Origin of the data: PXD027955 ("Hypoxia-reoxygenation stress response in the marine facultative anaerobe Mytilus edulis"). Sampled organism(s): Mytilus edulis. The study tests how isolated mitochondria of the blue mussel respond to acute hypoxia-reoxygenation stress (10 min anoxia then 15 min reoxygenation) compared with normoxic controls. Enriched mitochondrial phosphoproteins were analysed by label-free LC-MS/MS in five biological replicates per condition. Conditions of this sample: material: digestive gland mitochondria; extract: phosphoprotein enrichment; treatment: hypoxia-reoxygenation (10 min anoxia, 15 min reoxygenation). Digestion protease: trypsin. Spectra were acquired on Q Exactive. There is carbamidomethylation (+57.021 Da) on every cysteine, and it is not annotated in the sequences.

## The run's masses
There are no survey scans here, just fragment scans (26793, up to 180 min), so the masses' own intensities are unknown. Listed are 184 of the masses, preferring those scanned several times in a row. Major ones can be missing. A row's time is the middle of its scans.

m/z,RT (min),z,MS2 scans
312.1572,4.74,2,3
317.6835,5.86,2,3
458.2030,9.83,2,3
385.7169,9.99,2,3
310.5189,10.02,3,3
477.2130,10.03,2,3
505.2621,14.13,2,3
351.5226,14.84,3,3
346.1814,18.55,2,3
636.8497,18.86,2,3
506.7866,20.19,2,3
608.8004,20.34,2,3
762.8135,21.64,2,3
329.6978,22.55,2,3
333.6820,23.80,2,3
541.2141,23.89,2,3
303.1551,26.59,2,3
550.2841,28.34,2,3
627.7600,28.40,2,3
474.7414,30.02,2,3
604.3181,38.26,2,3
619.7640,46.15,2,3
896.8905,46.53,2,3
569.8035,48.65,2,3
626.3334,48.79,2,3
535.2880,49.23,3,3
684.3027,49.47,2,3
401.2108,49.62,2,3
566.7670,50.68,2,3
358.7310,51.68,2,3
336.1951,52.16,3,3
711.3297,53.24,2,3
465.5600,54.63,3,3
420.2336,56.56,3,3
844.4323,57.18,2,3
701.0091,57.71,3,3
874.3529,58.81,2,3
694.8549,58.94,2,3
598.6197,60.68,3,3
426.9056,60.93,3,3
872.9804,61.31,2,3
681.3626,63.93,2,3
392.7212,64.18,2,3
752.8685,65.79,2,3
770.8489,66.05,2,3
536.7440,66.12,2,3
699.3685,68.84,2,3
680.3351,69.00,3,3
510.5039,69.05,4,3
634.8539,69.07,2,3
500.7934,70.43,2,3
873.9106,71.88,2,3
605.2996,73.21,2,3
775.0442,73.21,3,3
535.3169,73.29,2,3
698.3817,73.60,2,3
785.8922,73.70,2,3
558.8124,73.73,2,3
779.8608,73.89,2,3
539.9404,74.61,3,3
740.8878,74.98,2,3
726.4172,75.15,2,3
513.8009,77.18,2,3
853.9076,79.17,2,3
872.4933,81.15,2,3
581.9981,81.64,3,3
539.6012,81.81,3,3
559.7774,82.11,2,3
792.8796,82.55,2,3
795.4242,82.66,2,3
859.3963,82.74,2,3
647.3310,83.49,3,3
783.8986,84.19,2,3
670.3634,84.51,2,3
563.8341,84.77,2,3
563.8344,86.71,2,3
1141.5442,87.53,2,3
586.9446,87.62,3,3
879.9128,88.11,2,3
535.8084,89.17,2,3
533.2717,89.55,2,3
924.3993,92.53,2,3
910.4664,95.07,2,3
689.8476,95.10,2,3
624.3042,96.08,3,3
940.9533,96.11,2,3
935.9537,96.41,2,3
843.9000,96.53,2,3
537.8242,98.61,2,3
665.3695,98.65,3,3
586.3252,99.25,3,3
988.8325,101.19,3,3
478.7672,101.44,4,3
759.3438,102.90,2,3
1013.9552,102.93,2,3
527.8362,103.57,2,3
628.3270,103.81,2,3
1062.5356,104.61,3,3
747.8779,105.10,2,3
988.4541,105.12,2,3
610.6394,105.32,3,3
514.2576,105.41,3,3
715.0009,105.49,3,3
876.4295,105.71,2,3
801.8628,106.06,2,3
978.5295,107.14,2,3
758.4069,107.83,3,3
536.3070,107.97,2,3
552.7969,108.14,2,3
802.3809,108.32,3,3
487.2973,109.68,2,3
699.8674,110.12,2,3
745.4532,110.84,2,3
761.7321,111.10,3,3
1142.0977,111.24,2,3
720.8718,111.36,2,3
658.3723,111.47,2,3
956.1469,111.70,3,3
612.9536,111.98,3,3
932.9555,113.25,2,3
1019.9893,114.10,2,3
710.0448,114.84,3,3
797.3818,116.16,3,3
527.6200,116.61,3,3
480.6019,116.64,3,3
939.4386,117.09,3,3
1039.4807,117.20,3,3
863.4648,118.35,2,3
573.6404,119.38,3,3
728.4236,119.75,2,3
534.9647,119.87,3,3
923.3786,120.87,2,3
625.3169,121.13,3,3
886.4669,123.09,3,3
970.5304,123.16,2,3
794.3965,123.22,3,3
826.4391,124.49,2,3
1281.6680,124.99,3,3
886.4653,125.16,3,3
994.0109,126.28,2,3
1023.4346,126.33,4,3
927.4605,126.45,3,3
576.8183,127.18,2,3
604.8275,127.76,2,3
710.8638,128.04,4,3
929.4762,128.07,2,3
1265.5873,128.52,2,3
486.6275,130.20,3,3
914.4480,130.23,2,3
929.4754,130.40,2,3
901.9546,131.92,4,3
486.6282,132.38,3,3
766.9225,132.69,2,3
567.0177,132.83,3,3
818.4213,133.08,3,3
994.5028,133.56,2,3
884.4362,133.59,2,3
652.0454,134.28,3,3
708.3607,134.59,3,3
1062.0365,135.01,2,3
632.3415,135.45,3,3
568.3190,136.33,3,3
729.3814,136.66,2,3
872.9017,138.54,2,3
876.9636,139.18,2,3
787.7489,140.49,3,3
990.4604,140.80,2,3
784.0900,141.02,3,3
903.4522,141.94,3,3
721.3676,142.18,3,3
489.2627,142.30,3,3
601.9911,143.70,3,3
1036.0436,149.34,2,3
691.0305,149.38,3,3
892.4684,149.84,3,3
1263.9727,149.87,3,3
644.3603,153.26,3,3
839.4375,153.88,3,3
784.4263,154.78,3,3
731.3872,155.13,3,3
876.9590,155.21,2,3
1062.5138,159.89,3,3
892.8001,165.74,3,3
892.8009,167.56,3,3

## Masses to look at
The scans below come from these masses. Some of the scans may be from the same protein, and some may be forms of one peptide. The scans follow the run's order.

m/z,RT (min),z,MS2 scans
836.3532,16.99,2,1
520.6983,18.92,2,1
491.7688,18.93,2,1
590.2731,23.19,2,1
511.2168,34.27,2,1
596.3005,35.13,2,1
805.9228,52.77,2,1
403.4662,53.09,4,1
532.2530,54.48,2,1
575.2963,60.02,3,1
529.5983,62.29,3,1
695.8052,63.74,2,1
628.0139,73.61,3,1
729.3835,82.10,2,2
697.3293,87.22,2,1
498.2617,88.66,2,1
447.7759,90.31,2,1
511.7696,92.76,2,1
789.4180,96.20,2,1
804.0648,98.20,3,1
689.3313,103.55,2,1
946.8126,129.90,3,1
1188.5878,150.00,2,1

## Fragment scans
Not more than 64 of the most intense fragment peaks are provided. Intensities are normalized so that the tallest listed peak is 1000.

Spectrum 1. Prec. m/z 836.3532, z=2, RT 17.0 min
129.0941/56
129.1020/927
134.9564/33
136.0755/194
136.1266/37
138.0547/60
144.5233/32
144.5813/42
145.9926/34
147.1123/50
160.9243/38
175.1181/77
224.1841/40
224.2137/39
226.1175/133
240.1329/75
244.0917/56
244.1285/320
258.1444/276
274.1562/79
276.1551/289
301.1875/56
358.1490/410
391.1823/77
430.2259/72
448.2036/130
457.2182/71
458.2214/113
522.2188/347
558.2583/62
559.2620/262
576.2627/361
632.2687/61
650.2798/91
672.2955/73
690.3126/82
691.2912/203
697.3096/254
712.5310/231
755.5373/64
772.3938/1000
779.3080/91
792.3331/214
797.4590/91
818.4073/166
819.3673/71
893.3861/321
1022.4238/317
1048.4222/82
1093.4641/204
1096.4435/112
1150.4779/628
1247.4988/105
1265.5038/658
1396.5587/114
Peptide call: YDKDGAETTDQGDEK (very high)
Protein: Sulfotransferase domain-containing protein (MEDL_15578, A0A8S3R715)
Peak annotations:
* 129.1020 = y1-H2O
* 136.0755 = imm Y
* 147.1123 = y1
* 244.0917 = int DQ
* 244.1285 = int DK
* 258.1444 = y2-H2O
* 276.1551 = y2
* 391.1823 = y3
* 448.2036 = y4
* 522.2188 = b4
* 558.2583 = y5-H2O
* 576.2627 = y5
* 632.2687 = b6-H2O
* 650.2798 = b6
* 691.2912 = y6
* 697.3096 = y13²⁺
* 779.3080 = b7
* 792.3331 = y7
* 893.3861 = y8
* 1022.4238 = y9
* 1093.4641 = y10
* 1096.4435 = b10
* 1150.4779 = y11
* 1247.4988 = y12-H2O
* 1265.5038 = y12
* 1396.5587 = b13

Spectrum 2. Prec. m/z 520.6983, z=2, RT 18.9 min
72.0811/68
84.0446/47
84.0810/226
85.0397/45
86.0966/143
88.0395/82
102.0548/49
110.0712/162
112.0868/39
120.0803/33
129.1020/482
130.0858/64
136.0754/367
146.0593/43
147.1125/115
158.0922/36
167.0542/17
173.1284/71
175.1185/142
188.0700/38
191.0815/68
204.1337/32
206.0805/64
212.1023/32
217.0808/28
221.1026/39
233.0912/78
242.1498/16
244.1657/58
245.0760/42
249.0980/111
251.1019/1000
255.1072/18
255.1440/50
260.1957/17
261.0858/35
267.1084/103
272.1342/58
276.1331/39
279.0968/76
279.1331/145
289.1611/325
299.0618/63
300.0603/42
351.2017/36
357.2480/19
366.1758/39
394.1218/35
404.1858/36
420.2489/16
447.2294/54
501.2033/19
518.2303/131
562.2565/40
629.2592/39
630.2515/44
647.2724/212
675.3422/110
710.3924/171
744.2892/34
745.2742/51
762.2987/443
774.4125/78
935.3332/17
Peptide call: DYDENDNR (very high)
Protein: PDPR (MEDL_41293, A0A8S3T426)
Peak annotations:
* 84.0446 = imm E-H2O
* 88.0395 = a1
* 102.0548 = imm E
* 112.0868 = imm R-NH3
* 136.0754 = imm Y
* 158.0922 = y1-NH3
* 175.1185 = y1
* 217.0808 = int DE-CO
* 245.0760 = int DE
* 251.1019 = a2
* 261.0858 = b2-H2O
* 272.1342 = y2-NH3
* 279.0968 = b2
* 289.1611 = y2
* 394.1218 = b3
* 404.1858 = y3
* 501.2033 = y4-NH3
* 518.2303 = y4
* 629.2592 = y5-H2O
* 630.2515 = y5-NH3
* 647.2724 = y5
* 744.2892 = y6-H2O
* 745.2742 = y6-NH3
* 762.2987 = y6

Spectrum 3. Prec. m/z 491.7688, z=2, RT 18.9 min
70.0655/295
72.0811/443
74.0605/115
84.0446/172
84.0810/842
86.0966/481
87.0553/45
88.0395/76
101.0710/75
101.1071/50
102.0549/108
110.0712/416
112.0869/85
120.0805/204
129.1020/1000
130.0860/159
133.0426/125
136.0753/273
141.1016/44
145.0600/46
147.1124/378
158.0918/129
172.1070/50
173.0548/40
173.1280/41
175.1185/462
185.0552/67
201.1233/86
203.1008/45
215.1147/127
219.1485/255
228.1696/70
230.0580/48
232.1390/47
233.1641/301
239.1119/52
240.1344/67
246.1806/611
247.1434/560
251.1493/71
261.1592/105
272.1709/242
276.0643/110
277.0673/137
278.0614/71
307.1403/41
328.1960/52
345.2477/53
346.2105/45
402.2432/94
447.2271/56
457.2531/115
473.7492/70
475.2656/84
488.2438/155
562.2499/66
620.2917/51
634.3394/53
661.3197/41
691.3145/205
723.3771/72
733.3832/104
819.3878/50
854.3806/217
Peptide call: none found

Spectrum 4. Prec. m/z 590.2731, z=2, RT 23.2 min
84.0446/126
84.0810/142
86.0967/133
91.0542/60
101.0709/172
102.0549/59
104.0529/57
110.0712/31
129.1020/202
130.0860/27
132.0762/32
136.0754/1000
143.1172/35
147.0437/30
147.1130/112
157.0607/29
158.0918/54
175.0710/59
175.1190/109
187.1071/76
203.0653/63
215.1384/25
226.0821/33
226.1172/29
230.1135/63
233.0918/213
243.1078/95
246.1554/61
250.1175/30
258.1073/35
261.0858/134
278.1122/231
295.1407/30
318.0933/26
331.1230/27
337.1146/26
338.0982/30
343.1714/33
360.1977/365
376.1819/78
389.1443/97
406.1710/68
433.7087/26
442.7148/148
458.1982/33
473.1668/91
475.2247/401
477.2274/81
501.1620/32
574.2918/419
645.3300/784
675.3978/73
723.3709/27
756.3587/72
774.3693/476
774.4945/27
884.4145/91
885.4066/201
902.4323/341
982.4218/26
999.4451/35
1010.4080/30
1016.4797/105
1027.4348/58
Peptide call: YNQEAVDNAR (very high)
Protein: Coatomer subunit beta' (MEDL_13517, A0A8S3QQF2)
Peak annotations:
* 84.0446 = imm E-H2O
* 101.0709 = imm Q
* 102.0549 = imm E
* 136.0754 = imm Y
* 158.0918 = y1-NH3
* 175.1190 = y1
* 230.1135 = int QE-CO
* 243.1078 = int NQ
* 246.1554 = y2
* 250.1175 = a2
* 258.1073 = int QE
* 261.0858 = b2-NH3
* 278.1122 = b2
* 343.1714 = y3-NH3
* 360.1977 = y3
* 389.1443 = b3-NH3
* 406.1710 = b3
* 442.7148 = y8-H2O²⁺
* 458.1982 = y4-NH3
* 475.2247 = y4
* 574.2918 = y5
* 645.3300 = y6
* 756.3587 = y7-H2O
* 774.3693 = y7
* 884.4145 = y8-H2O
* 885.4066 = y8-NH3
* 902.4323 = y8
* 999.4451 = y9-NH3
* 1016.4797 = y9

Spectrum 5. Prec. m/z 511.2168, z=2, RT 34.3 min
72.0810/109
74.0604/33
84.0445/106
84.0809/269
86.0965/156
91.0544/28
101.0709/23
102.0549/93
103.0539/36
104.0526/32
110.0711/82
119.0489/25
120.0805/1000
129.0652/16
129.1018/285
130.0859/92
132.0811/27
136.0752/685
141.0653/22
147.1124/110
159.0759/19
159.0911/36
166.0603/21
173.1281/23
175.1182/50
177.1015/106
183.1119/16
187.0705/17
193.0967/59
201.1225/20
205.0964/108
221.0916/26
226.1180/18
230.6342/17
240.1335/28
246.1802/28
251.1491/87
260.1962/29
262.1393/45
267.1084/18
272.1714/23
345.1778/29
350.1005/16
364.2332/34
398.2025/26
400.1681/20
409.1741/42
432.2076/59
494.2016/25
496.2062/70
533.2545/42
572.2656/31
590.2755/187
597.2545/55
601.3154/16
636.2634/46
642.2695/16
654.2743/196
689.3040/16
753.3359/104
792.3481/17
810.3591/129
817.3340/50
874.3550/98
Peptide call: FGYGTSM(ox)DK (very high)
Protein: Integrin beta (MEDL_40100, A0A8S3T154)
Peak annotations:
* 74.0604 = imm T
* 84.0809 = imm K-NH3
* 104.0526 = imm M
* 120.0805 = imm F
* 129.1018 = y1-H2O
* 130.0859 = y1-NH3
* 136.0752 = imm Y
* 141.0653 = int GT-H2O
* 147.1124 = y1
* 159.0759 = int GT
* 177.1015 = a2
* 193.0967 = int GY-CO
* 205.0964 = b2
* 221.0916 = int GY
* 262.1393 = y2
* 345.1778 = y3-CH4SO
* 350.1005 = int SM(ox)D
* 400.1681 = y7-H2O²⁺
* 409.1741 = y3
* 432.2076 = y4-CH4SO
* 496.2062 = y4
* 533.2545 = y5-CH4SO
* 590.2755 = y6-CH4SO
* 597.2545 = y5
* 636.2634 = y6-H2O
* 654.2743 = y6
* 753.3359 = y7-CH4SO
* 810.3591 = y8-CH4SO
* 817.3340 = y7
* 874.3550 = y8

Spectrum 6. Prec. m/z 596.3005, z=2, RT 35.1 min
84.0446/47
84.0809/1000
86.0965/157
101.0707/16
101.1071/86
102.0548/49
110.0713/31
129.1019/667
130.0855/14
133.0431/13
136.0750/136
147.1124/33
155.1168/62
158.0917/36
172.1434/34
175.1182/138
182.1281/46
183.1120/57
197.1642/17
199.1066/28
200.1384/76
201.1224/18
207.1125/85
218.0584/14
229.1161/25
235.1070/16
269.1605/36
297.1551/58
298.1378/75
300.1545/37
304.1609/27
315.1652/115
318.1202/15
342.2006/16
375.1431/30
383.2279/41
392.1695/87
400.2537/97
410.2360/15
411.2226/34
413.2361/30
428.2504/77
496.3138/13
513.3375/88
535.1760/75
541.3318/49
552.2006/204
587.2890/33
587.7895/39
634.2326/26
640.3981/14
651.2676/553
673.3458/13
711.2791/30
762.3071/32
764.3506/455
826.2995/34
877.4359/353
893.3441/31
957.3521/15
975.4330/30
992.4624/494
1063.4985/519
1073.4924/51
Peptide call: KADLIVCGCR (very high)
Protein: UspA domain-containing protein (MEDL_40570, A0A8S3TEA9)
Peak annotations:
* 84.0809 = imm K-NH3
* 86.0965 = imm L/I
* 101.1071 = a1
* 133.0431 = imm C(cam)
* 158.0917 = y1-NH3
* 172.1434 = a2
* 175.1182 = y1
* 182.1281 = b2-H2O
* 183.1120 = b2-NH3
* 200.1384 = b2
* 201.1224 = int DL-CO
* 218.0584 = int CG
* 229.1161 = int DL
* 297.1551 = b3-H2O
* 298.1378 = b3-NH3
* 300.1545 = int ADL
* 315.1652 = b3
* 318.1202 = y2-NH3
* 342.2006 = int DLI
* 375.1431 = y3-NH3
* 392.1695 = y3
* 400.2537 = a4
* 410.2360 = b4-H2O
* 411.2226 = b4-NH3
* 413.2361 = int ADLI
* 428.2504 = b4
* 513.3375 = a5
* 535.1760 = y4-NH3
* 541.3318 = b5
* 552.2006 = y4
* 587.2890 = precursor-H2O²⁺
* 587.7895 = precursor-NH3²⁺
* 640.3981 = b6
* 651.2676 = y5
* 764.3506 = y6
* 877.4359 = y7
* 975.4330 = y8-NH3
* 992.4624 = y8
* 1063.4985 = y9

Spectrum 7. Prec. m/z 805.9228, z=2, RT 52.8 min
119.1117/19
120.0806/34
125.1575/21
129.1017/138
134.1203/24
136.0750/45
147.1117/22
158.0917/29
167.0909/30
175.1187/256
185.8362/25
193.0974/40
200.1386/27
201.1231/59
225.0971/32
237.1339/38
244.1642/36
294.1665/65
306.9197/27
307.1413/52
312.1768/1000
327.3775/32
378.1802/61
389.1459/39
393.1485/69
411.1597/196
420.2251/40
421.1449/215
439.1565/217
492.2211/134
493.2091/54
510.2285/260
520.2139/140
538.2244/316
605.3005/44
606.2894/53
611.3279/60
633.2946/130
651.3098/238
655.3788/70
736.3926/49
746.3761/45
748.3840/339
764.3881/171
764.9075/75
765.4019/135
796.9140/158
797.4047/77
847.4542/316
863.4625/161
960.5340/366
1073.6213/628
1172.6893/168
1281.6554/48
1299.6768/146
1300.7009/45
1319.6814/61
Peptide call: EGDHVLLVHAIDHR (very high)
Protein: UspA domain-containing protein (MEDL_40570, A0A8S3TEA9)
Peak annotations:
* 158.0917 = y1-NH3
* 175.1187 = y1
* 237.1339 = int HV
* 294.1665 = y2-H2O
* 312.1768 = y2
* 411.1597 = a4
* 421.1449 = b4-H2O
* 439.1565 = b4
* 510.2285 = a5
* 520.2139 = b5-H2O
* 538.2244 = b5
* 611.3279 = y5
* 633.2946 = b6-H2O
* 651.3098 = b6
* 655.3788 = y11²⁺
* 746.3761 = b7-H2O
* 748.3840 = y6
* 764.3881 = b7
* 796.9140 = precursor-H2O²⁺
* 797.4047 = precursor-NH3²⁺
* 847.4542 = y7
* 863.4625 = b8
* 960.5340 = y8
* 1073.6213 = y9
* 1172.6893 = y10
* 1281.6554 = b12-H2O
* 1299.6768 = b12

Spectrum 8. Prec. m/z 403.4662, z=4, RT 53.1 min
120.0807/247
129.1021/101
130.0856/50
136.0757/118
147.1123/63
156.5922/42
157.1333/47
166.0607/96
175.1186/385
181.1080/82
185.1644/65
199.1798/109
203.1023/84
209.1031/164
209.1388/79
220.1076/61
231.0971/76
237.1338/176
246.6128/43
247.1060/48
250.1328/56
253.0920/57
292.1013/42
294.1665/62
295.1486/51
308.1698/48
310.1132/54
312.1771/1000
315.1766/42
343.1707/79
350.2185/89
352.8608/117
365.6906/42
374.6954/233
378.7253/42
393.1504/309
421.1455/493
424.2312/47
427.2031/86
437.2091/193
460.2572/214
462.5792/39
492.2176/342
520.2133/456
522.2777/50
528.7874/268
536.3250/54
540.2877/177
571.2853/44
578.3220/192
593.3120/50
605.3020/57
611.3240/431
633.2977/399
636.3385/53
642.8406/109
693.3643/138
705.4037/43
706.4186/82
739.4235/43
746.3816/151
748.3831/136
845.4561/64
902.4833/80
Same neutral mass as scan 7, in a different charge state and at about the same time. Recurring here: scan 7's y1, y2, y5 and y6.
Peptide call: EGDHVLLVHAIDHR (very high)
Protein: UspA domain-containing protein (MEDL_40570, A0A8S3TEA9)
Peak annotations:
* 156.5922 = y2²⁺
* 175.1186 = y1
* 181.1080 = int HA-CO
* 209.1031 = int HA
* 209.1388 = int HV-CO
* 237.1338 = int HV
* 250.1328 = y6³⁺
* 253.0920 = int DH
* 294.1665 = y2-H2O
* 295.1486 = y2-NH3
* 308.1698 = int VHA
* 310.1132 = int GDH
* 312.1771 = y2
* 350.2185 = int HVL
* 365.6906 = y6-H2O²⁺
* 374.6954 = y6²⁺
* 421.1455 = b4-H2O
* 424.2312 = y7²⁺
* 427.2031 = y3
* 520.2133 = b5-H2O
* 522.2777 = y4-H2O
* 540.2877 = y4
* 593.3120 = y5-H2O
* 611.3240 = y5
* 633.2977 = b6-H2O
* 746.3816 = b7-H2O
* 748.3831 = y6
* 845.4561 = b8-H2O

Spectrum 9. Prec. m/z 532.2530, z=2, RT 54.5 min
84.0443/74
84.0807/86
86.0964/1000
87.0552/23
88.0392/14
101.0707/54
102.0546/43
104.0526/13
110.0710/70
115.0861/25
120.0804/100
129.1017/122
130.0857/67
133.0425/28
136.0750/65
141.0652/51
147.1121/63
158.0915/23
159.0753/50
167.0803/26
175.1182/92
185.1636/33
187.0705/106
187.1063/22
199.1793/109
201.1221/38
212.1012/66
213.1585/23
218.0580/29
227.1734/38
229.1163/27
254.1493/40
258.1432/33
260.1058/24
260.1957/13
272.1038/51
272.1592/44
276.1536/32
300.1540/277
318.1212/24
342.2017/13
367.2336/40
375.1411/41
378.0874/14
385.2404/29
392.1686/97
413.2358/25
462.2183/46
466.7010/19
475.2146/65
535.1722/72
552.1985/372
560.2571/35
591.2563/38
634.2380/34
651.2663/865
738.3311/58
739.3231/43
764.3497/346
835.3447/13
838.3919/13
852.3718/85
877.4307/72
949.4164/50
Against scan 6, this peptide measures about 128.10 Da lighter. The peaks in common include that scan's y1, y3, y4, y5, y6 and y7. Shifted by that mass: scan 6's b3 to 187.0705 (b2 here), b4 to 300.1540 (b3 here), b5 to 413.2358 (b4 here).
Peptide call: ADLIVCGCR (very high)
Protein: UspA domain-containing protein (MEDL_40570, A0A8S3TEA9)
Peak annotations:
* 86.0964 = imm L/I
* 88.0392 = imm D
* 133.0425 = imm C(cam)
* 158.0915 = y1-NH3
* 159.0753 = a2
* 175.1182 = y1
* 185.1636 = int IV-CO
* 187.0705 = b2
* 199.1793 = int LI-CO
* 201.1221 = int DL-CO
* 213.1585 = int IV
* 218.0580 = int CG
* 227.1734 = int LI
* 229.1163 = int DL
* 260.1058 = int VC
* 272.1592 = a3
* 300.1540 = b3
* 318.1212 = y2-NH3
* 342.2017 = int DLI
* 375.1411 = y3-NH3
* 378.0874 = int CGC
* 385.2404 = a4
* 392.1686 = y3
* 413.2358 = b4
* 535.1722 = y4-NH3
* 552.1985 = y4
* 634.2380 = y5-NH3
* 651.2663 = y5
* 764.3497 = y6
* 877.4307 = y7

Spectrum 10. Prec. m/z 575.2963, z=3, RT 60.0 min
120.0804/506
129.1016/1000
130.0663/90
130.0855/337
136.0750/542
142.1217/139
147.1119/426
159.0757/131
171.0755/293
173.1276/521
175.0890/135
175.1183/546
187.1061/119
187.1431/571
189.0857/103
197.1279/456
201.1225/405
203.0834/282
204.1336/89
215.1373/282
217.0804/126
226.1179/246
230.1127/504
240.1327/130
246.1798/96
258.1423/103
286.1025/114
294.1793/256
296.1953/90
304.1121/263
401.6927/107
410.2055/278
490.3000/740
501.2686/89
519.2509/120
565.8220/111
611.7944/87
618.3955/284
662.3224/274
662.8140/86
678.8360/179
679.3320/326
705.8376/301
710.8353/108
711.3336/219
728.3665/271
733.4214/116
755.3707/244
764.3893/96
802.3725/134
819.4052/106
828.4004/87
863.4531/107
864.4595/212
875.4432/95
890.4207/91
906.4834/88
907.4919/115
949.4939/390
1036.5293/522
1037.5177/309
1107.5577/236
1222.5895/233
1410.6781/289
Peptide call: ITVSTDASSEDKPVFK (very high)
Protein: G-protein coupled receptors family 1 profile domain-containing protein (MEDL_23405, A0A8S3RS92)
Peak annotations:
* 120.0804 = imm F
* 129.1016 = y1-H2O
* 130.0855 = y1-NH3
* 147.1119 = y1
* 159.0757 = int AS
* 171.0755 = int ST-H2O
* 173.1276 = int TV-CO
* 187.1061 = int VS
* 187.1431 = a2
* 189.0857 = int ST
* 197.1279 = y3²⁺
* 201.1225 = int TV
* 215.1373 = b2
* 217.0804 = int TD
* 286.1025 = int STD-H2O
* 294.1793 = y2
* 296.1953 = b3-H2O
* 304.1121 = int STD
* 490.3000 = y4
* 611.7944 = y11²⁺
* 618.3955 = y5
* 662.3224 = y12²⁺
* 705.8376 = y13²⁺
* 733.4214 = y6
* 755.3707 = y14²⁺
* 949.4939 = y8
* 1036.5293 = y9
* 1107.5577 = y10
* 1222.5895 = y11
* 1410.6781 = y13

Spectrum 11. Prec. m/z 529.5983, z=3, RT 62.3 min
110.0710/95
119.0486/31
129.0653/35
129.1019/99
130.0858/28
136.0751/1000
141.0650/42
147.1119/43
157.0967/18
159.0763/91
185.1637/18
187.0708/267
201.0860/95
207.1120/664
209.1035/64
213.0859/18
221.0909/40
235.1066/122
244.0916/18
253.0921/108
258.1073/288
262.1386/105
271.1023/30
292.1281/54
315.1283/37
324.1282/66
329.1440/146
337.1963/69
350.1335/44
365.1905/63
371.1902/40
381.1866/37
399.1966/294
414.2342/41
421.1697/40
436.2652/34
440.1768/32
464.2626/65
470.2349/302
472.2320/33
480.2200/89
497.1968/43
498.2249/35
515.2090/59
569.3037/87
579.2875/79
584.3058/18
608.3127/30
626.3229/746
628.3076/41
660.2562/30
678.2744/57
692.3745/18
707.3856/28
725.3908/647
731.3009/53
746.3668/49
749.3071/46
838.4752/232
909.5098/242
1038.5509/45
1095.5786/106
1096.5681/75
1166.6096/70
Peptide call: AYGEAGEAIVGVAHDK (very high)
Protein: UspA domain-containing protein (MEDL_40570, A0A8S3TEA9)
Peak annotations:
* 110.0710 = imm H
* 129.0653 = int AG
* 129.1019 = y1-H2O
* 130.0858 = y1-NH3
* 136.0751 = imm Y
* 147.1119 = y1
* 157.0967 = int VG
* 159.0763 = int GE-CO
* 187.0708 = int GE
* 201.0860 = int EA
* 207.1120 = a2
* 209.1035 = int AH
* 221.0909 = int YG
* 235.1066 = b2
* 253.0921 = int HD
* 258.1073 = int GEA
* 262.1386 = y2
* 292.1281 = b3
* 315.1283 = int GEAG
* 324.1282 = int AHD
* 329.1440 = int AGEA
* 350.1335 = int YGE
* 365.1905 = int GVAH
* 371.1902 = int GEAI
* 381.1866 = y3-H2O
* 399.1966 = y3
* 421.1697 = b4
* 470.2349 = y4
* 569.3037 = y5
* 608.3127 = y6-H2O
* 626.3229 = y6
* 660.2562 = b7-H2O
* 678.2744 = b7
* 707.3856 = y7-H2O
* 725.3908 = y7
* 731.3009 = b8-H2O
* 749.3071 = b8
* 838.4752 = y8
* 909.5098 = y9
* 1038.5509 = y10
* 1095.5786 = y11
* 1166.6096 = y12

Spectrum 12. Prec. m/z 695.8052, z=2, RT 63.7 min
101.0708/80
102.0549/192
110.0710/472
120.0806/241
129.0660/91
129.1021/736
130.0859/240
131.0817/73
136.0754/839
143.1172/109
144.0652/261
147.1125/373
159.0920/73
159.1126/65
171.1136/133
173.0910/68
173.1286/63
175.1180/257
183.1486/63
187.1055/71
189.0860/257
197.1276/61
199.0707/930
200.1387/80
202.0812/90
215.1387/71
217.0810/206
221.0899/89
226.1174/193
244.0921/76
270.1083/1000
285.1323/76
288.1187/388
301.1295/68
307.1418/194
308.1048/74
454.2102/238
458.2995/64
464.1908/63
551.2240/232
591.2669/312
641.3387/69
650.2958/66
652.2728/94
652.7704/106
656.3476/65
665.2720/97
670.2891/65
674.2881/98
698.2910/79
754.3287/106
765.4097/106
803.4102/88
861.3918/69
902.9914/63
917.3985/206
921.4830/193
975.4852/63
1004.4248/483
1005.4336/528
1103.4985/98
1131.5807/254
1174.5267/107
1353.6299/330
Peptide call: DTAVSYYHFCK (very high)
Protein: Sulfotransferase domain-containing protein (MEDL_15578, A0A8S3R715)
Peak annotations:
* 110.0710 = imm H
* 120.0806 = imm F
* 129.1021 = y1-H2O
* 130.0859 = y1-NH3
* 136.0754 = imm Y
* 143.1172 = int AV-CO
* 147.1125 = y1
* 159.1126 = int VS-CO
* 171.1136 = int AV
* 173.0910 = int TA
* 187.1055 = int VS
* 189.0860 = a2
* 199.0707 = b2-H2O
* 217.0810 = b2
* 270.1083 = b3-H2O
* 285.1323 = int HF
* 288.1187 = b3
* 301.1295 = int YH
* 307.1418 = y2
* 308.1048 = int FC
* 454.2102 = y3
* 464.1908 = int YYH
* 551.2240 = int SYYH
* 591.2669 = y4
* 754.3287 = y5
* 917.3985 = y6
* 1004.4248 = y7
* 1005.4336 = y7+i
* 1103.4985 = y8
* 1174.5267 = y9

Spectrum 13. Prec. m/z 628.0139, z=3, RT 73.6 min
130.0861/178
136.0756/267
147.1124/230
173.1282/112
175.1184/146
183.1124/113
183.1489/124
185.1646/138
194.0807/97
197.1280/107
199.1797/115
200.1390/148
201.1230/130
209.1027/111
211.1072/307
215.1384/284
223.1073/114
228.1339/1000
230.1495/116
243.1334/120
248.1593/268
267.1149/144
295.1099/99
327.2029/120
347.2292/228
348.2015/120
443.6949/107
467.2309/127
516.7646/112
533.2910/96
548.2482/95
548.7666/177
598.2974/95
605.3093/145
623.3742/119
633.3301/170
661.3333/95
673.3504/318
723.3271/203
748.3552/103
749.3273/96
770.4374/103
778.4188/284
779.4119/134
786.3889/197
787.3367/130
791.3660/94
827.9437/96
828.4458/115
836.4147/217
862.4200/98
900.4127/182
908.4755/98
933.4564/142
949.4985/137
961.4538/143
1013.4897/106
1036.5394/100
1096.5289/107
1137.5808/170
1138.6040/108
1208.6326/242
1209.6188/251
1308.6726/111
Peptide call: VQVPLHATEHFYIVTK (very high)
Protein: PDPR (MEDL_41293, A0A8S3T426)
Peak annotations:
* 130.0861 = y1-NH3
* 136.0756 = imm Y
* 147.1124 = y1
* 173.1282 = int VT-CO
* 183.1124 = int VT-H2O
* 197.1280 = int VP
* 200.1390 = a2
* 201.1230 = int VT
* 209.1027 = int HA
* 211.1072 = b2-NH3
* 228.1339 = b2
* 230.1495 = y2-H2O
* 248.1593 = y2
* 327.2029 = b3
* 347.2292 = y3
* 348.2015 = int PLH
* 623.3742 = y5
* 673.3504 = y11²⁺
* 770.4374 = y6
* 778.4188 = y13²⁺
* 827.9437 = y14²⁺
* 828.4458 = y14²⁺+i
* 1036.5394 = y8
* 1137.5808 = y9
* 1208.6326 = y10

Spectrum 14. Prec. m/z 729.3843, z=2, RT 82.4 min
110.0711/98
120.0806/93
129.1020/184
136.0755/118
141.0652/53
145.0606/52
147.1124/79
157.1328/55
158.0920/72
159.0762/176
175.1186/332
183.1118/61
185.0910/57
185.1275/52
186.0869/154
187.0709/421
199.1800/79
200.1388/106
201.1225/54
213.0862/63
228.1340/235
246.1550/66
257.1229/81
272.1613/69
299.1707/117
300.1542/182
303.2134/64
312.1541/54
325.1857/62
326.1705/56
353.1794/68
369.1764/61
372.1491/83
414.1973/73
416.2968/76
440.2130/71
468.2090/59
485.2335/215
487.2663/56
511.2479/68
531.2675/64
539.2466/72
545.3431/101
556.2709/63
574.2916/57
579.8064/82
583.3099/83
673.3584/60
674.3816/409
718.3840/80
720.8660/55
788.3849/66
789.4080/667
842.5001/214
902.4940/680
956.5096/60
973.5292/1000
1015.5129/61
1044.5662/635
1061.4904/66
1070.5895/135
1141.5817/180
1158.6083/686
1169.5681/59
Peptide call: DALNAAIDEEIKR (very high)
Protein: Pyruvate dehydrogenase E1 component subunit beta (MEDL_38366, A0A8S3T3Y9)
Peak annotations:
* 157.1328 = int AL-CO
* 158.0920 = y1-NH3
* 159.0762 = a2
* 175.1186 = y1
* 185.1275 = int AL
* 186.0869 = int NA
* 187.0709 = b2
* 200.1388 = int LN-CO
* 228.1340 = int LN
* 257.1229 = int NAA
* 272.1613 = a3
* 299.1707 = int ALN
* 300.1542 = b3
* 303.2134 = y2
* 414.1973 = b4
* 416.2968 = y3
* 468.2090 = b5-NH3
* 485.2335 = b5
* 487.2663 = y8²⁺
* 539.2466 = b6-NH3
* 545.3431 = y4
* 556.2709 = b6
* 579.8064 = y10²⁺
* 674.3816 = y5
* 720.8660 = precursor-NH3²⁺
* 789.4080 = y6
* 902.4940 = y7
* 956.5096 = y8-NH3
* 973.5292 = y8
* 1044.5662 = y9
* 1141.5817 = y10-NH3
* 1158.6083 = y10
Probable co-eluting peptide: LSELNIDVGPSASR [z=2] - b2 201.1225, y6 574.2916, y7 673.3584, y8 788.3849, y10 1015.5129

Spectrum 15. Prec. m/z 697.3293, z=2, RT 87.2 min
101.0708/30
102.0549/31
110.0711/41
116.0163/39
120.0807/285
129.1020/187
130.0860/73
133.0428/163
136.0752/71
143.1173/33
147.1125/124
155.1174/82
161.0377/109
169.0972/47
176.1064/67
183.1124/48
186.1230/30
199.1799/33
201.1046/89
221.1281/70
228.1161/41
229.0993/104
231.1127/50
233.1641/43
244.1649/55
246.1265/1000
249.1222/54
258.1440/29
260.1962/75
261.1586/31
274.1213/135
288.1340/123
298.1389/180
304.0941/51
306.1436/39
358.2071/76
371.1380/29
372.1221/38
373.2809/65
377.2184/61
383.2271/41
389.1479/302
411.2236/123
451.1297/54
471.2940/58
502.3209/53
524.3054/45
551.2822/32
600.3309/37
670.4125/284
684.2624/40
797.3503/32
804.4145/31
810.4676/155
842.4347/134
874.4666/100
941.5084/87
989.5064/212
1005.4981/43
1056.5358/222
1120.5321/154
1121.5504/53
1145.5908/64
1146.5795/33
Peptide call: CIDMGM(ox)PAEILK (very high)
Protein: UspA domain-containing protein (MEDL_40570, A0A8S3TEA9)
Peak annotations:
* 102.0549 = imm E
* 129.1020 = y1-H2O
* 130.0860 = y1-NH3
* 133.0428 = a1
* 147.1125 = y1
* 169.0972 = int PA
* 246.1265 = a2
* 260.1962 = y2
* 274.1213 = b2
* 298.1389 = int PAE
* 304.0941 = int DMG
* 371.1380 = b3-H2O
* 373.2809 = y3
* 389.1479 = b3
* 411.2236 = int PAEI
* 451.1297 = int DMGM(ox)
* 502.3209 = y4
* 524.3054 = int PAEIL
* 670.4125 = y6
* 810.4676 = y8-CH4SO
* 874.4666 = y8
* 941.5084 = y9-CH4SO
* 1056.5358 = y10-CH4SO
* 1120.5321 = y10

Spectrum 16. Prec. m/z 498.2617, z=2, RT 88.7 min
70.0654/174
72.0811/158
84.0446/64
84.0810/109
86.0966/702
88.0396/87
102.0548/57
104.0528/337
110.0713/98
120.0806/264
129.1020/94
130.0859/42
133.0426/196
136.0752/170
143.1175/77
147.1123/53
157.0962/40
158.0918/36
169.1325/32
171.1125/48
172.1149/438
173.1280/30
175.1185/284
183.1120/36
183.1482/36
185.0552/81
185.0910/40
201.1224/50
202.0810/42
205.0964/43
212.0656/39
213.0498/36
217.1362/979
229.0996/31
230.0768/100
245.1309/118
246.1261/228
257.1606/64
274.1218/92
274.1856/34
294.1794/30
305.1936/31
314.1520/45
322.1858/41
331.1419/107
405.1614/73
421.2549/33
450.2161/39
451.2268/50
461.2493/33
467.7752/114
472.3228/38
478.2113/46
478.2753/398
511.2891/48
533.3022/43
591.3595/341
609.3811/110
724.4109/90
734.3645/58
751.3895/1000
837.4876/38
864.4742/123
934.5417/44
Peptide call: MICLGFVR (very high)
Protein: PDPR (MEDL_41293, A0A8S3T426)
Peak annotations:
* 72.0811 = imm V
* 86.0966 = imm L/I
* 104.0528 = imm M
* 120.0806 = imm F
* 133.0426 = imm C(cam)
* 143.1175 = int LG-CO
* 158.0918 = y1-NH3
* 171.1125 = int LG
* 175.1185 = y1
* 205.0964 = int GF
* 217.1362 = a2
* 245.1309 = b2
* 246.1261 = int IC-CO
* 257.1606 = y2-NH3
* 274.1218 = int IC
* 274.1856 = y2
* 331.1419 = int CLG
* 405.1614 = b3
* 421.2549 = y3
* 461.2493 = y4-NH3
* 478.2113 = int CLGF
* 478.2753 = y4
* 591.3595 = y5
* 734.3645 = y6-NH3
* 751.3895 = y6
* 864.4742 = y7
Probable co-eluting peptide: DNAGLSPLDHALIR [z=3] - b2 230.0768, y4 472.3228, y5 609.3811, y6 724.4109, y7 837.4876, y8 934.5417

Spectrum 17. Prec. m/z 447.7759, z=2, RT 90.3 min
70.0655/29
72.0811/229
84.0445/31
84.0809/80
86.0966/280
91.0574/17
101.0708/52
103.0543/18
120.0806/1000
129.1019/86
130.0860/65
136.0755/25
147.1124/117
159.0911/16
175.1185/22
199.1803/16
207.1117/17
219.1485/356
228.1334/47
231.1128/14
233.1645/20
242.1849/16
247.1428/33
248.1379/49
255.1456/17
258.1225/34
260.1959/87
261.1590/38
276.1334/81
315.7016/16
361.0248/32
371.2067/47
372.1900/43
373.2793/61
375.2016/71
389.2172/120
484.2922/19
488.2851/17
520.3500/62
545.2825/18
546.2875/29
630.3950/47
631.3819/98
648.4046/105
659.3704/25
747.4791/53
Peptide call: FVQFLLK (very high)
Protein: PDPR (MEDL_41293, A0A8S3T426)
Peak annotations:
* 72.0811 = imm V
* 84.0445 = imm Q-NH3
* 84.0809 = imm K-NH3
* 86.0966 = imm L/I
* 101.0708 = imm Q
* 120.0806 = imm F
* 129.1019 = y1-H2O
* 130.0860 = y1-NH3
* 147.1124 = y1
* 219.1485 = a2
* 228.1334 = int VQ
* 233.1645 = int FL-CO
* 242.1849 = y2-H2O
* 247.1428 = b2
* 248.1379 = int QF-CO
* 260.1959 = y2
* 261.1590 = int FL
* 276.1334 = int QF
* 373.2793 = y3
* 375.2016 = b3
* 389.2172 = int QFL
* 488.2851 = int VQFL
* 520.3500 = y4
* 631.3819 = y5-NH3
* 648.4046 = y5
* 747.4791 = y6

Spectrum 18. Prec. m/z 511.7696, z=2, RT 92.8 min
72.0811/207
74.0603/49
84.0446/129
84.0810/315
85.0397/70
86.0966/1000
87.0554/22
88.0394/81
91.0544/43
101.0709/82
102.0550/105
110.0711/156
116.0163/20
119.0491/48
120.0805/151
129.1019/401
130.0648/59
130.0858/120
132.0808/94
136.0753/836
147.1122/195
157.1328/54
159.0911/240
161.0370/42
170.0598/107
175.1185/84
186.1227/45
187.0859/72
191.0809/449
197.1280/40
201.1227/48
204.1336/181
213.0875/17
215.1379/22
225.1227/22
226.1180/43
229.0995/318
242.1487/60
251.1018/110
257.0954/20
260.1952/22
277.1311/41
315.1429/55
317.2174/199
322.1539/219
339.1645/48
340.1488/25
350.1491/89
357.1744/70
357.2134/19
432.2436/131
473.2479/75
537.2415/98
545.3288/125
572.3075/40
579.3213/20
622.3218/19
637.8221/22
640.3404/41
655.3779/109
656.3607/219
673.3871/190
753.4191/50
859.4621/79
Peptide call: YWQLDLGK (very high)
Protein: TMEM222 (MEDL_62405, A0A8S3V7M7)
Peak annotations:
* 84.0446 = imm Q-NH3
* 84.0810 = imm K-NH3
* 86.0966 = imm L/I
* 88.0394 = imm D
* 101.0709 = imm Q
* 129.1019 = y1-H2O
* 130.0858 = y1-NH3
* 136.0753 = imm Y
* 147.1122 = y1
* 159.0911 = imm W
* 186.1227 = y2-H2O
* 204.1336 = y2
* 242.1487 = int QL
* 315.1429 = int WQ
* 317.2174 = y3
* 322.1539 = a2
* 350.1491 = b2
* 357.1744 = int QLD
* 432.2436 = y4
* 545.3288 = y5
* 655.3779 = y6-H2O
* 656.3607 = y6-NH3
* 673.3871 = y6
* 859.4621 = y7

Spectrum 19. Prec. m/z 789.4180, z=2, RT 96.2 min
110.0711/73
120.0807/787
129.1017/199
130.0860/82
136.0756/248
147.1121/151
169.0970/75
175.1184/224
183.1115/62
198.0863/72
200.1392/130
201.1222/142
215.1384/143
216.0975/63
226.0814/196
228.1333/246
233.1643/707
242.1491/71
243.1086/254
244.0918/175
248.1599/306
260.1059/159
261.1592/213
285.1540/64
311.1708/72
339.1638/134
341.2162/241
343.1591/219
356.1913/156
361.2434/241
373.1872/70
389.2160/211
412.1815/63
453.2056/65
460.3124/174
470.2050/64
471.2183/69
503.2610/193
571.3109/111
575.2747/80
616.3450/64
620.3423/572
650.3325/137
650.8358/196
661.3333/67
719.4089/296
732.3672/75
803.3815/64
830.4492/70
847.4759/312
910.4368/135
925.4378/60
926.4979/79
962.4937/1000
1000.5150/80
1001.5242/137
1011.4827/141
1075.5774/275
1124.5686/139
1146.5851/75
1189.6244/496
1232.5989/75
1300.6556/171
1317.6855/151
Peptide call: FLQNIDQVCVLTK (very high)
Protein: Uncharacterized protein (MEDL_34138, A0A8S3SII0)
Peak annotations:
* 120.0807 = imm F
* 129.1017 = y1-H2O
* 130.0860 = y1-NH3
* 147.1121 = y1
* 200.1392 = int NI-CO
* 215.1384 = int LT
* 216.0975 = int DQ-CO
* 228.1333 = int NI
* 233.1643 = a2
* 242.1491 = int LQ
* 243.1086 = int QN
* 244.0918 = int DQ
* 248.1599 = y2
* 260.1059 = int VC
* 261.1592 = b2
* 343.1591 = int NID
* 356.1913 = int LQN
* 361.2434 = y3
* 373.1872 = int CVL
* 389.2160 = b3
* 460.3124 = y4
* 471.2183 = int QNID
* 503.2610 = b4
* 616.3450 = b5
* 620.3423 = y5
* 650.3325 = y11-H2O²⁺
* 650.8358 = y11-NH3²⁺
* 719.4089 = y6
* 830.4492 = y7-NH3
* 847.4759 = y7
* 962.4937 = y8
* 1075.5774 = y9
* 1189.6244 = y10
* 1300.6556 = y11-NH3
* 1317.6855 = y11

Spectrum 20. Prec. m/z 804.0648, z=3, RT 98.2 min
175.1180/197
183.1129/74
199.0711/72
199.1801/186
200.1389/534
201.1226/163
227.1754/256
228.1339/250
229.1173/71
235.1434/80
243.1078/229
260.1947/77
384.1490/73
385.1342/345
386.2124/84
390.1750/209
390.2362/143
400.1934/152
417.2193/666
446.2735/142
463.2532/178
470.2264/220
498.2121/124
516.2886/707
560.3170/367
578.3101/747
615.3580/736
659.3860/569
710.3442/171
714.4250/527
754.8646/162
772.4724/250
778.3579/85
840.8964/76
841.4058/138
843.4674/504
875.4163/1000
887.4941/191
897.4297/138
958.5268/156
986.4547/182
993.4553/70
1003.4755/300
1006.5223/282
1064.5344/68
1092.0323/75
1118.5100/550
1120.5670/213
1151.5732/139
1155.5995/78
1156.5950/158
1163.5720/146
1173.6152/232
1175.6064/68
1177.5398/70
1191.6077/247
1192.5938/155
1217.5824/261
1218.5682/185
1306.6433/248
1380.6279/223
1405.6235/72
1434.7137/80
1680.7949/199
Peptide call: NINQFIMDKDANYEVVVGGQR (very high)
Protein: PDPR (MEDL_41293, A0A8S3T426)
Peak annotations:
* 175.1180 = y1
* 200.1389 = a2
* 201.1226 = int EV-CO
* 228.1339 = b2
* 229.1173 = int EV
* 243.1078 = int NQ
* 390.1750 = int NQF
* 400.1934 = y4-NH3
* 417.2193 = y4
* 470.2264 = b4
* 516.2886 = y5
* 615.3580 = y6
* 714.4250 = y7
* 840.8964 = y15²⁺
* 841.4058 = y15²⁺+i
* 843.4674 = y8
* 897.4297 = y16²⁺
* 1006.5223 = y9
* 1092.0323 = y19²⁺
* 1120.5670 = y10
* 1173.6152 = y11-H2O
* 1191.6077 = y11
* 1306.6433 = y12
* 1434.7137 = y13
* 1680.7949 = y15
Probable co-eluting peptide: ILYVDQPGFGMPNR [z=2] - b2 227.1754, y3 386.2124, b3 390.2362, y8 875.4163, y9 1003.4755, y12 1380.6279

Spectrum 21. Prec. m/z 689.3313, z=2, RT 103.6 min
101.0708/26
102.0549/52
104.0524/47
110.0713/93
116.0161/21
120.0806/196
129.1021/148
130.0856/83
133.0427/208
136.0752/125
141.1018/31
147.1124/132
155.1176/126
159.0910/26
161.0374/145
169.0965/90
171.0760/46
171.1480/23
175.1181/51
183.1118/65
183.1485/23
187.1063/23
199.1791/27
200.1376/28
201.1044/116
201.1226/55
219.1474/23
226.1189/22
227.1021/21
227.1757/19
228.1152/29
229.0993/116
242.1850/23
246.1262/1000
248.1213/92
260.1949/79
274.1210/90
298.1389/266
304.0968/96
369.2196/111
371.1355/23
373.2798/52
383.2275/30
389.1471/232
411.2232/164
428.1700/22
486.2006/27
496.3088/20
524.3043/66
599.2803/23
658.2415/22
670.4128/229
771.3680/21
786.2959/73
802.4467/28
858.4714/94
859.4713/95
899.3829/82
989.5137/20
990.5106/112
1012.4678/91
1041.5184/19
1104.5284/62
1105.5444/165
Against scan 15, the neutral mass is about 16.00 Da lighter. The peaks in common include scan 15's b2, b3, y1, y2, y3 and y6. Shifted by that mass: that scan's y8 to 858.4714.
Peptide call: CIDMGMPAEILK (very high)
Protein: UspA domain-containing protein (MEDL_40570, A0A8S3TEA9)
Peak annotations:
* 102.0549 = imm E
* 104.0524 = imm M
* 129.1021 = y1-H2O
* 130.0856 = y1-NH3
* 133.0427 = a1
* 141.1018 = int PA-CO
* 147.1124 = y1
* 169.0965 = int PA
* 199.1791 = int IL-CO
* 201.1044 = int MP-CO
* 227.1757 = int IL
* 229.0993 = int MP
* 242.1850 = y2-H2O
* 246.1262 = a2
* 260.1949 = y2
* 274.1210 = b2
* 298.1389 = int PAE
* 304.0968 = int DMG
* 371.1355 = b3-H2O
* 373.2798 = y3
* 389.1471 = b3
* 411.2232 = int PAEI
* 524.3043 = int PAEIL
* 670.4128 = y6
* 858.4714 = y8
* 859.4713 = y8+i
* 989.5137 = y9

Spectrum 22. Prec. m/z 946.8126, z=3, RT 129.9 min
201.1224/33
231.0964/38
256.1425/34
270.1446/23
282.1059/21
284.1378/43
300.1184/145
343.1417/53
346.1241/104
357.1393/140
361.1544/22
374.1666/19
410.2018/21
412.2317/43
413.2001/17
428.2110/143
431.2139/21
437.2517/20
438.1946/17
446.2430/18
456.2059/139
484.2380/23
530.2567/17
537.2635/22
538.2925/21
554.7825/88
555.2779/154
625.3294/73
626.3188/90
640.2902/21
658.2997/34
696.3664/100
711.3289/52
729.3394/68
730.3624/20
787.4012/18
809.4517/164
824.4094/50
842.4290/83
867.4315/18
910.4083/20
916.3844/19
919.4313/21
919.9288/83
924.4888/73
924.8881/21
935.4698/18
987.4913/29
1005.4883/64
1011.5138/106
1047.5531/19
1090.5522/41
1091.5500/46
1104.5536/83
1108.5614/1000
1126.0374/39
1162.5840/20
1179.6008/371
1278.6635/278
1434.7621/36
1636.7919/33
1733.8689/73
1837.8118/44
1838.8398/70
Peptide call: TEDIEAALYVPSDGVVAPSDLASTYVR (high)
Protein: PDPR (MEDL_41293, A0A8S3T426)
Peak annotations:
* 231.0964 = b2
* 282.1059 = int PSD-H2O
* 300.1184 = int PSD
* 346.1241 = b3
* 357.1393 = int PSDG
* 413.2001 = int PSDL
* 437.2517 = y3
* 456.2059 = int PSDGV
* 484.2380 = int PSDLA
* 538.2925 = y4
* 554.7825 = y10²⁺
* 555.2779 = int PSDGVV
* 625.3294 = y5
* 696.3664 = y6
* 809.4517 = y7
* 867.4315 = y17²⁺
* 924.4888 = y8
* 1011.5138 = y9
* 1090.5522 = y21²⁺
* 1091.5500 = y10-NH3
* 1108.5614 = y10
* 1162.5840 = y11-NH3
* 1179.6008 = y11
* 1278.6635 = y12
* 1434.7621 = y14
* 1636.7919 = y16
* 1733.8689 = y17

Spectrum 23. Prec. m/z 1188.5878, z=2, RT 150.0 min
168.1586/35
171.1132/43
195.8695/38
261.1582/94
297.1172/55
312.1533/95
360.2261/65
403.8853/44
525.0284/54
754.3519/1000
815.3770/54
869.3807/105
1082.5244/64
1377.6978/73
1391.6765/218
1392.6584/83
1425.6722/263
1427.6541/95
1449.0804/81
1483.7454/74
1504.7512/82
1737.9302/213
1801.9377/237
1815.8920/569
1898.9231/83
Peptide call: VAENFPVDIYFLVDPSYTMR (high)
Protein: Integrin beta (MEDL_40100, A0A8S3T154)
Peak annotations:
* 171.1132 = b2
* 261.1582 = int FL
* 312.1533 = int PVD
* 360.2261 = int FLV
* 754.3519 = y6
* 869.3807 = y7
* 1391.6765 = y11
* 1504.7512 = y12
* 1815.8920 = y15

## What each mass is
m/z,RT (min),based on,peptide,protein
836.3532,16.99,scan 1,YDKDGAETTDQGDEK,Sulfotransferase domain-containing protein (A0A8S3R715)
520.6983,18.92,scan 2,DYDENDNR,PDPR (A0A8S3T426)
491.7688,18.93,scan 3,unassigned,-
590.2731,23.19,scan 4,YNQEAVDNAR,Coatomer subunit beta' (A0A8S3QQF2)
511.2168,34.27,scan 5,FGYGTSM(ox)DK,Integrin beta (A0A8S3T154)
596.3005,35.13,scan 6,KADLIVCGCR,UspA domain-containing protein (A0A8S3TEA9)
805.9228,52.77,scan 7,EGDHVLLVHAIDHR,UspA domain-containing protein (A0A8S3TEA9)
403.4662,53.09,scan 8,EGDHVLLVHAIDHR,UspA domain-containing protein (A0A8S3TEA9)
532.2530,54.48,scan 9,ADLIVCGCR,UspA domain-containing protein (A0A8S3TEA9)
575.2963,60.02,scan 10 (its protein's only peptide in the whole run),ITVSTDASSEDKPVFK,G-protein coupled receptors family 1 profile domain-containing protein (A0A8S3RS92) (rests on one peptide)
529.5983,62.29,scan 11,AYGEAGEAIVGVAHDK,UspA domain-containing protein (A0A8S3TEA9)
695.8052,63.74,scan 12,DTAVSYYHFCK,Sulfotransferase domain-containing protein (A0A8S3R715)
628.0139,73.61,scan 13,VQVPLHATEHFYIVTK,PDPR (A0A8S3T426)
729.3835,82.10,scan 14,DALNAAIDEEIKR,Pyruvate dehydrogenase E1 component subunit beta (A0A8S3T3Y9)
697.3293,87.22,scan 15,CIDMGM(ox)PAEILK,UspA domain-containing protein (A0A8S3TEA9)
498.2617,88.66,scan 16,MICLGFVR,PDPR (A0A8S3T426)
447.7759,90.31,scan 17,FVQFLLK,PDPR (A0A8S3T426)
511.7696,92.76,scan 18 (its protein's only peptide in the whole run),YWQLDLGK,TMEM222 (A0A8S3V7M7) (rests on one peptide)
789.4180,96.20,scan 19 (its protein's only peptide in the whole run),FLQNIDQVCVLTK,Uncharacterized protein (A0A8S3SII0) (rests on one peptide)
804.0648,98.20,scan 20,NINQFIMDKDANYEVVVGGQR,PDPR (A0A8S3T426)
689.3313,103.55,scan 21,CIDMGMPAEILK,UspA domain-containing protein (A0A8S3TEA9)
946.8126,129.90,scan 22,TEDIEAALYVPSDGVVAPSDLASTYVR,PDPR (A0A8S3T426)
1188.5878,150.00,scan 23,VAENFPVDIYFLVDPSYTMR,Integrin beta (A0A8S3T154)

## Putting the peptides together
- Scans 1 and 12: 2 peptides of Sulfotransferase domain-containing protein (MEDL_15578, A0A8S3R715). These scans cover residues 246-256 and 399-413 of its 420 residues.
- Scans 2, 13, 16, 17, 20 and 22: 6 peptides of PDPR (MEDL_41293, A0A8S3T426). These scans cover residues 103-129, 177-192, 436-442, 480-495 and 500-520 of its 547 residues.
- Scans 5 and 23: 2 peptides of Integrin beta (MEDL_40100, A0A8S3T154). These scans cover residues 239-258 and 284-292 of its 368 residues.
- Scans 6, 7, 8, 9, 11, 15 and 21: 5 peptides of UspA domain-containing protein (MEDL_40570, A0A8S3TEA9). These scans cover residues 36-49 and 89-126 of its 157 residues.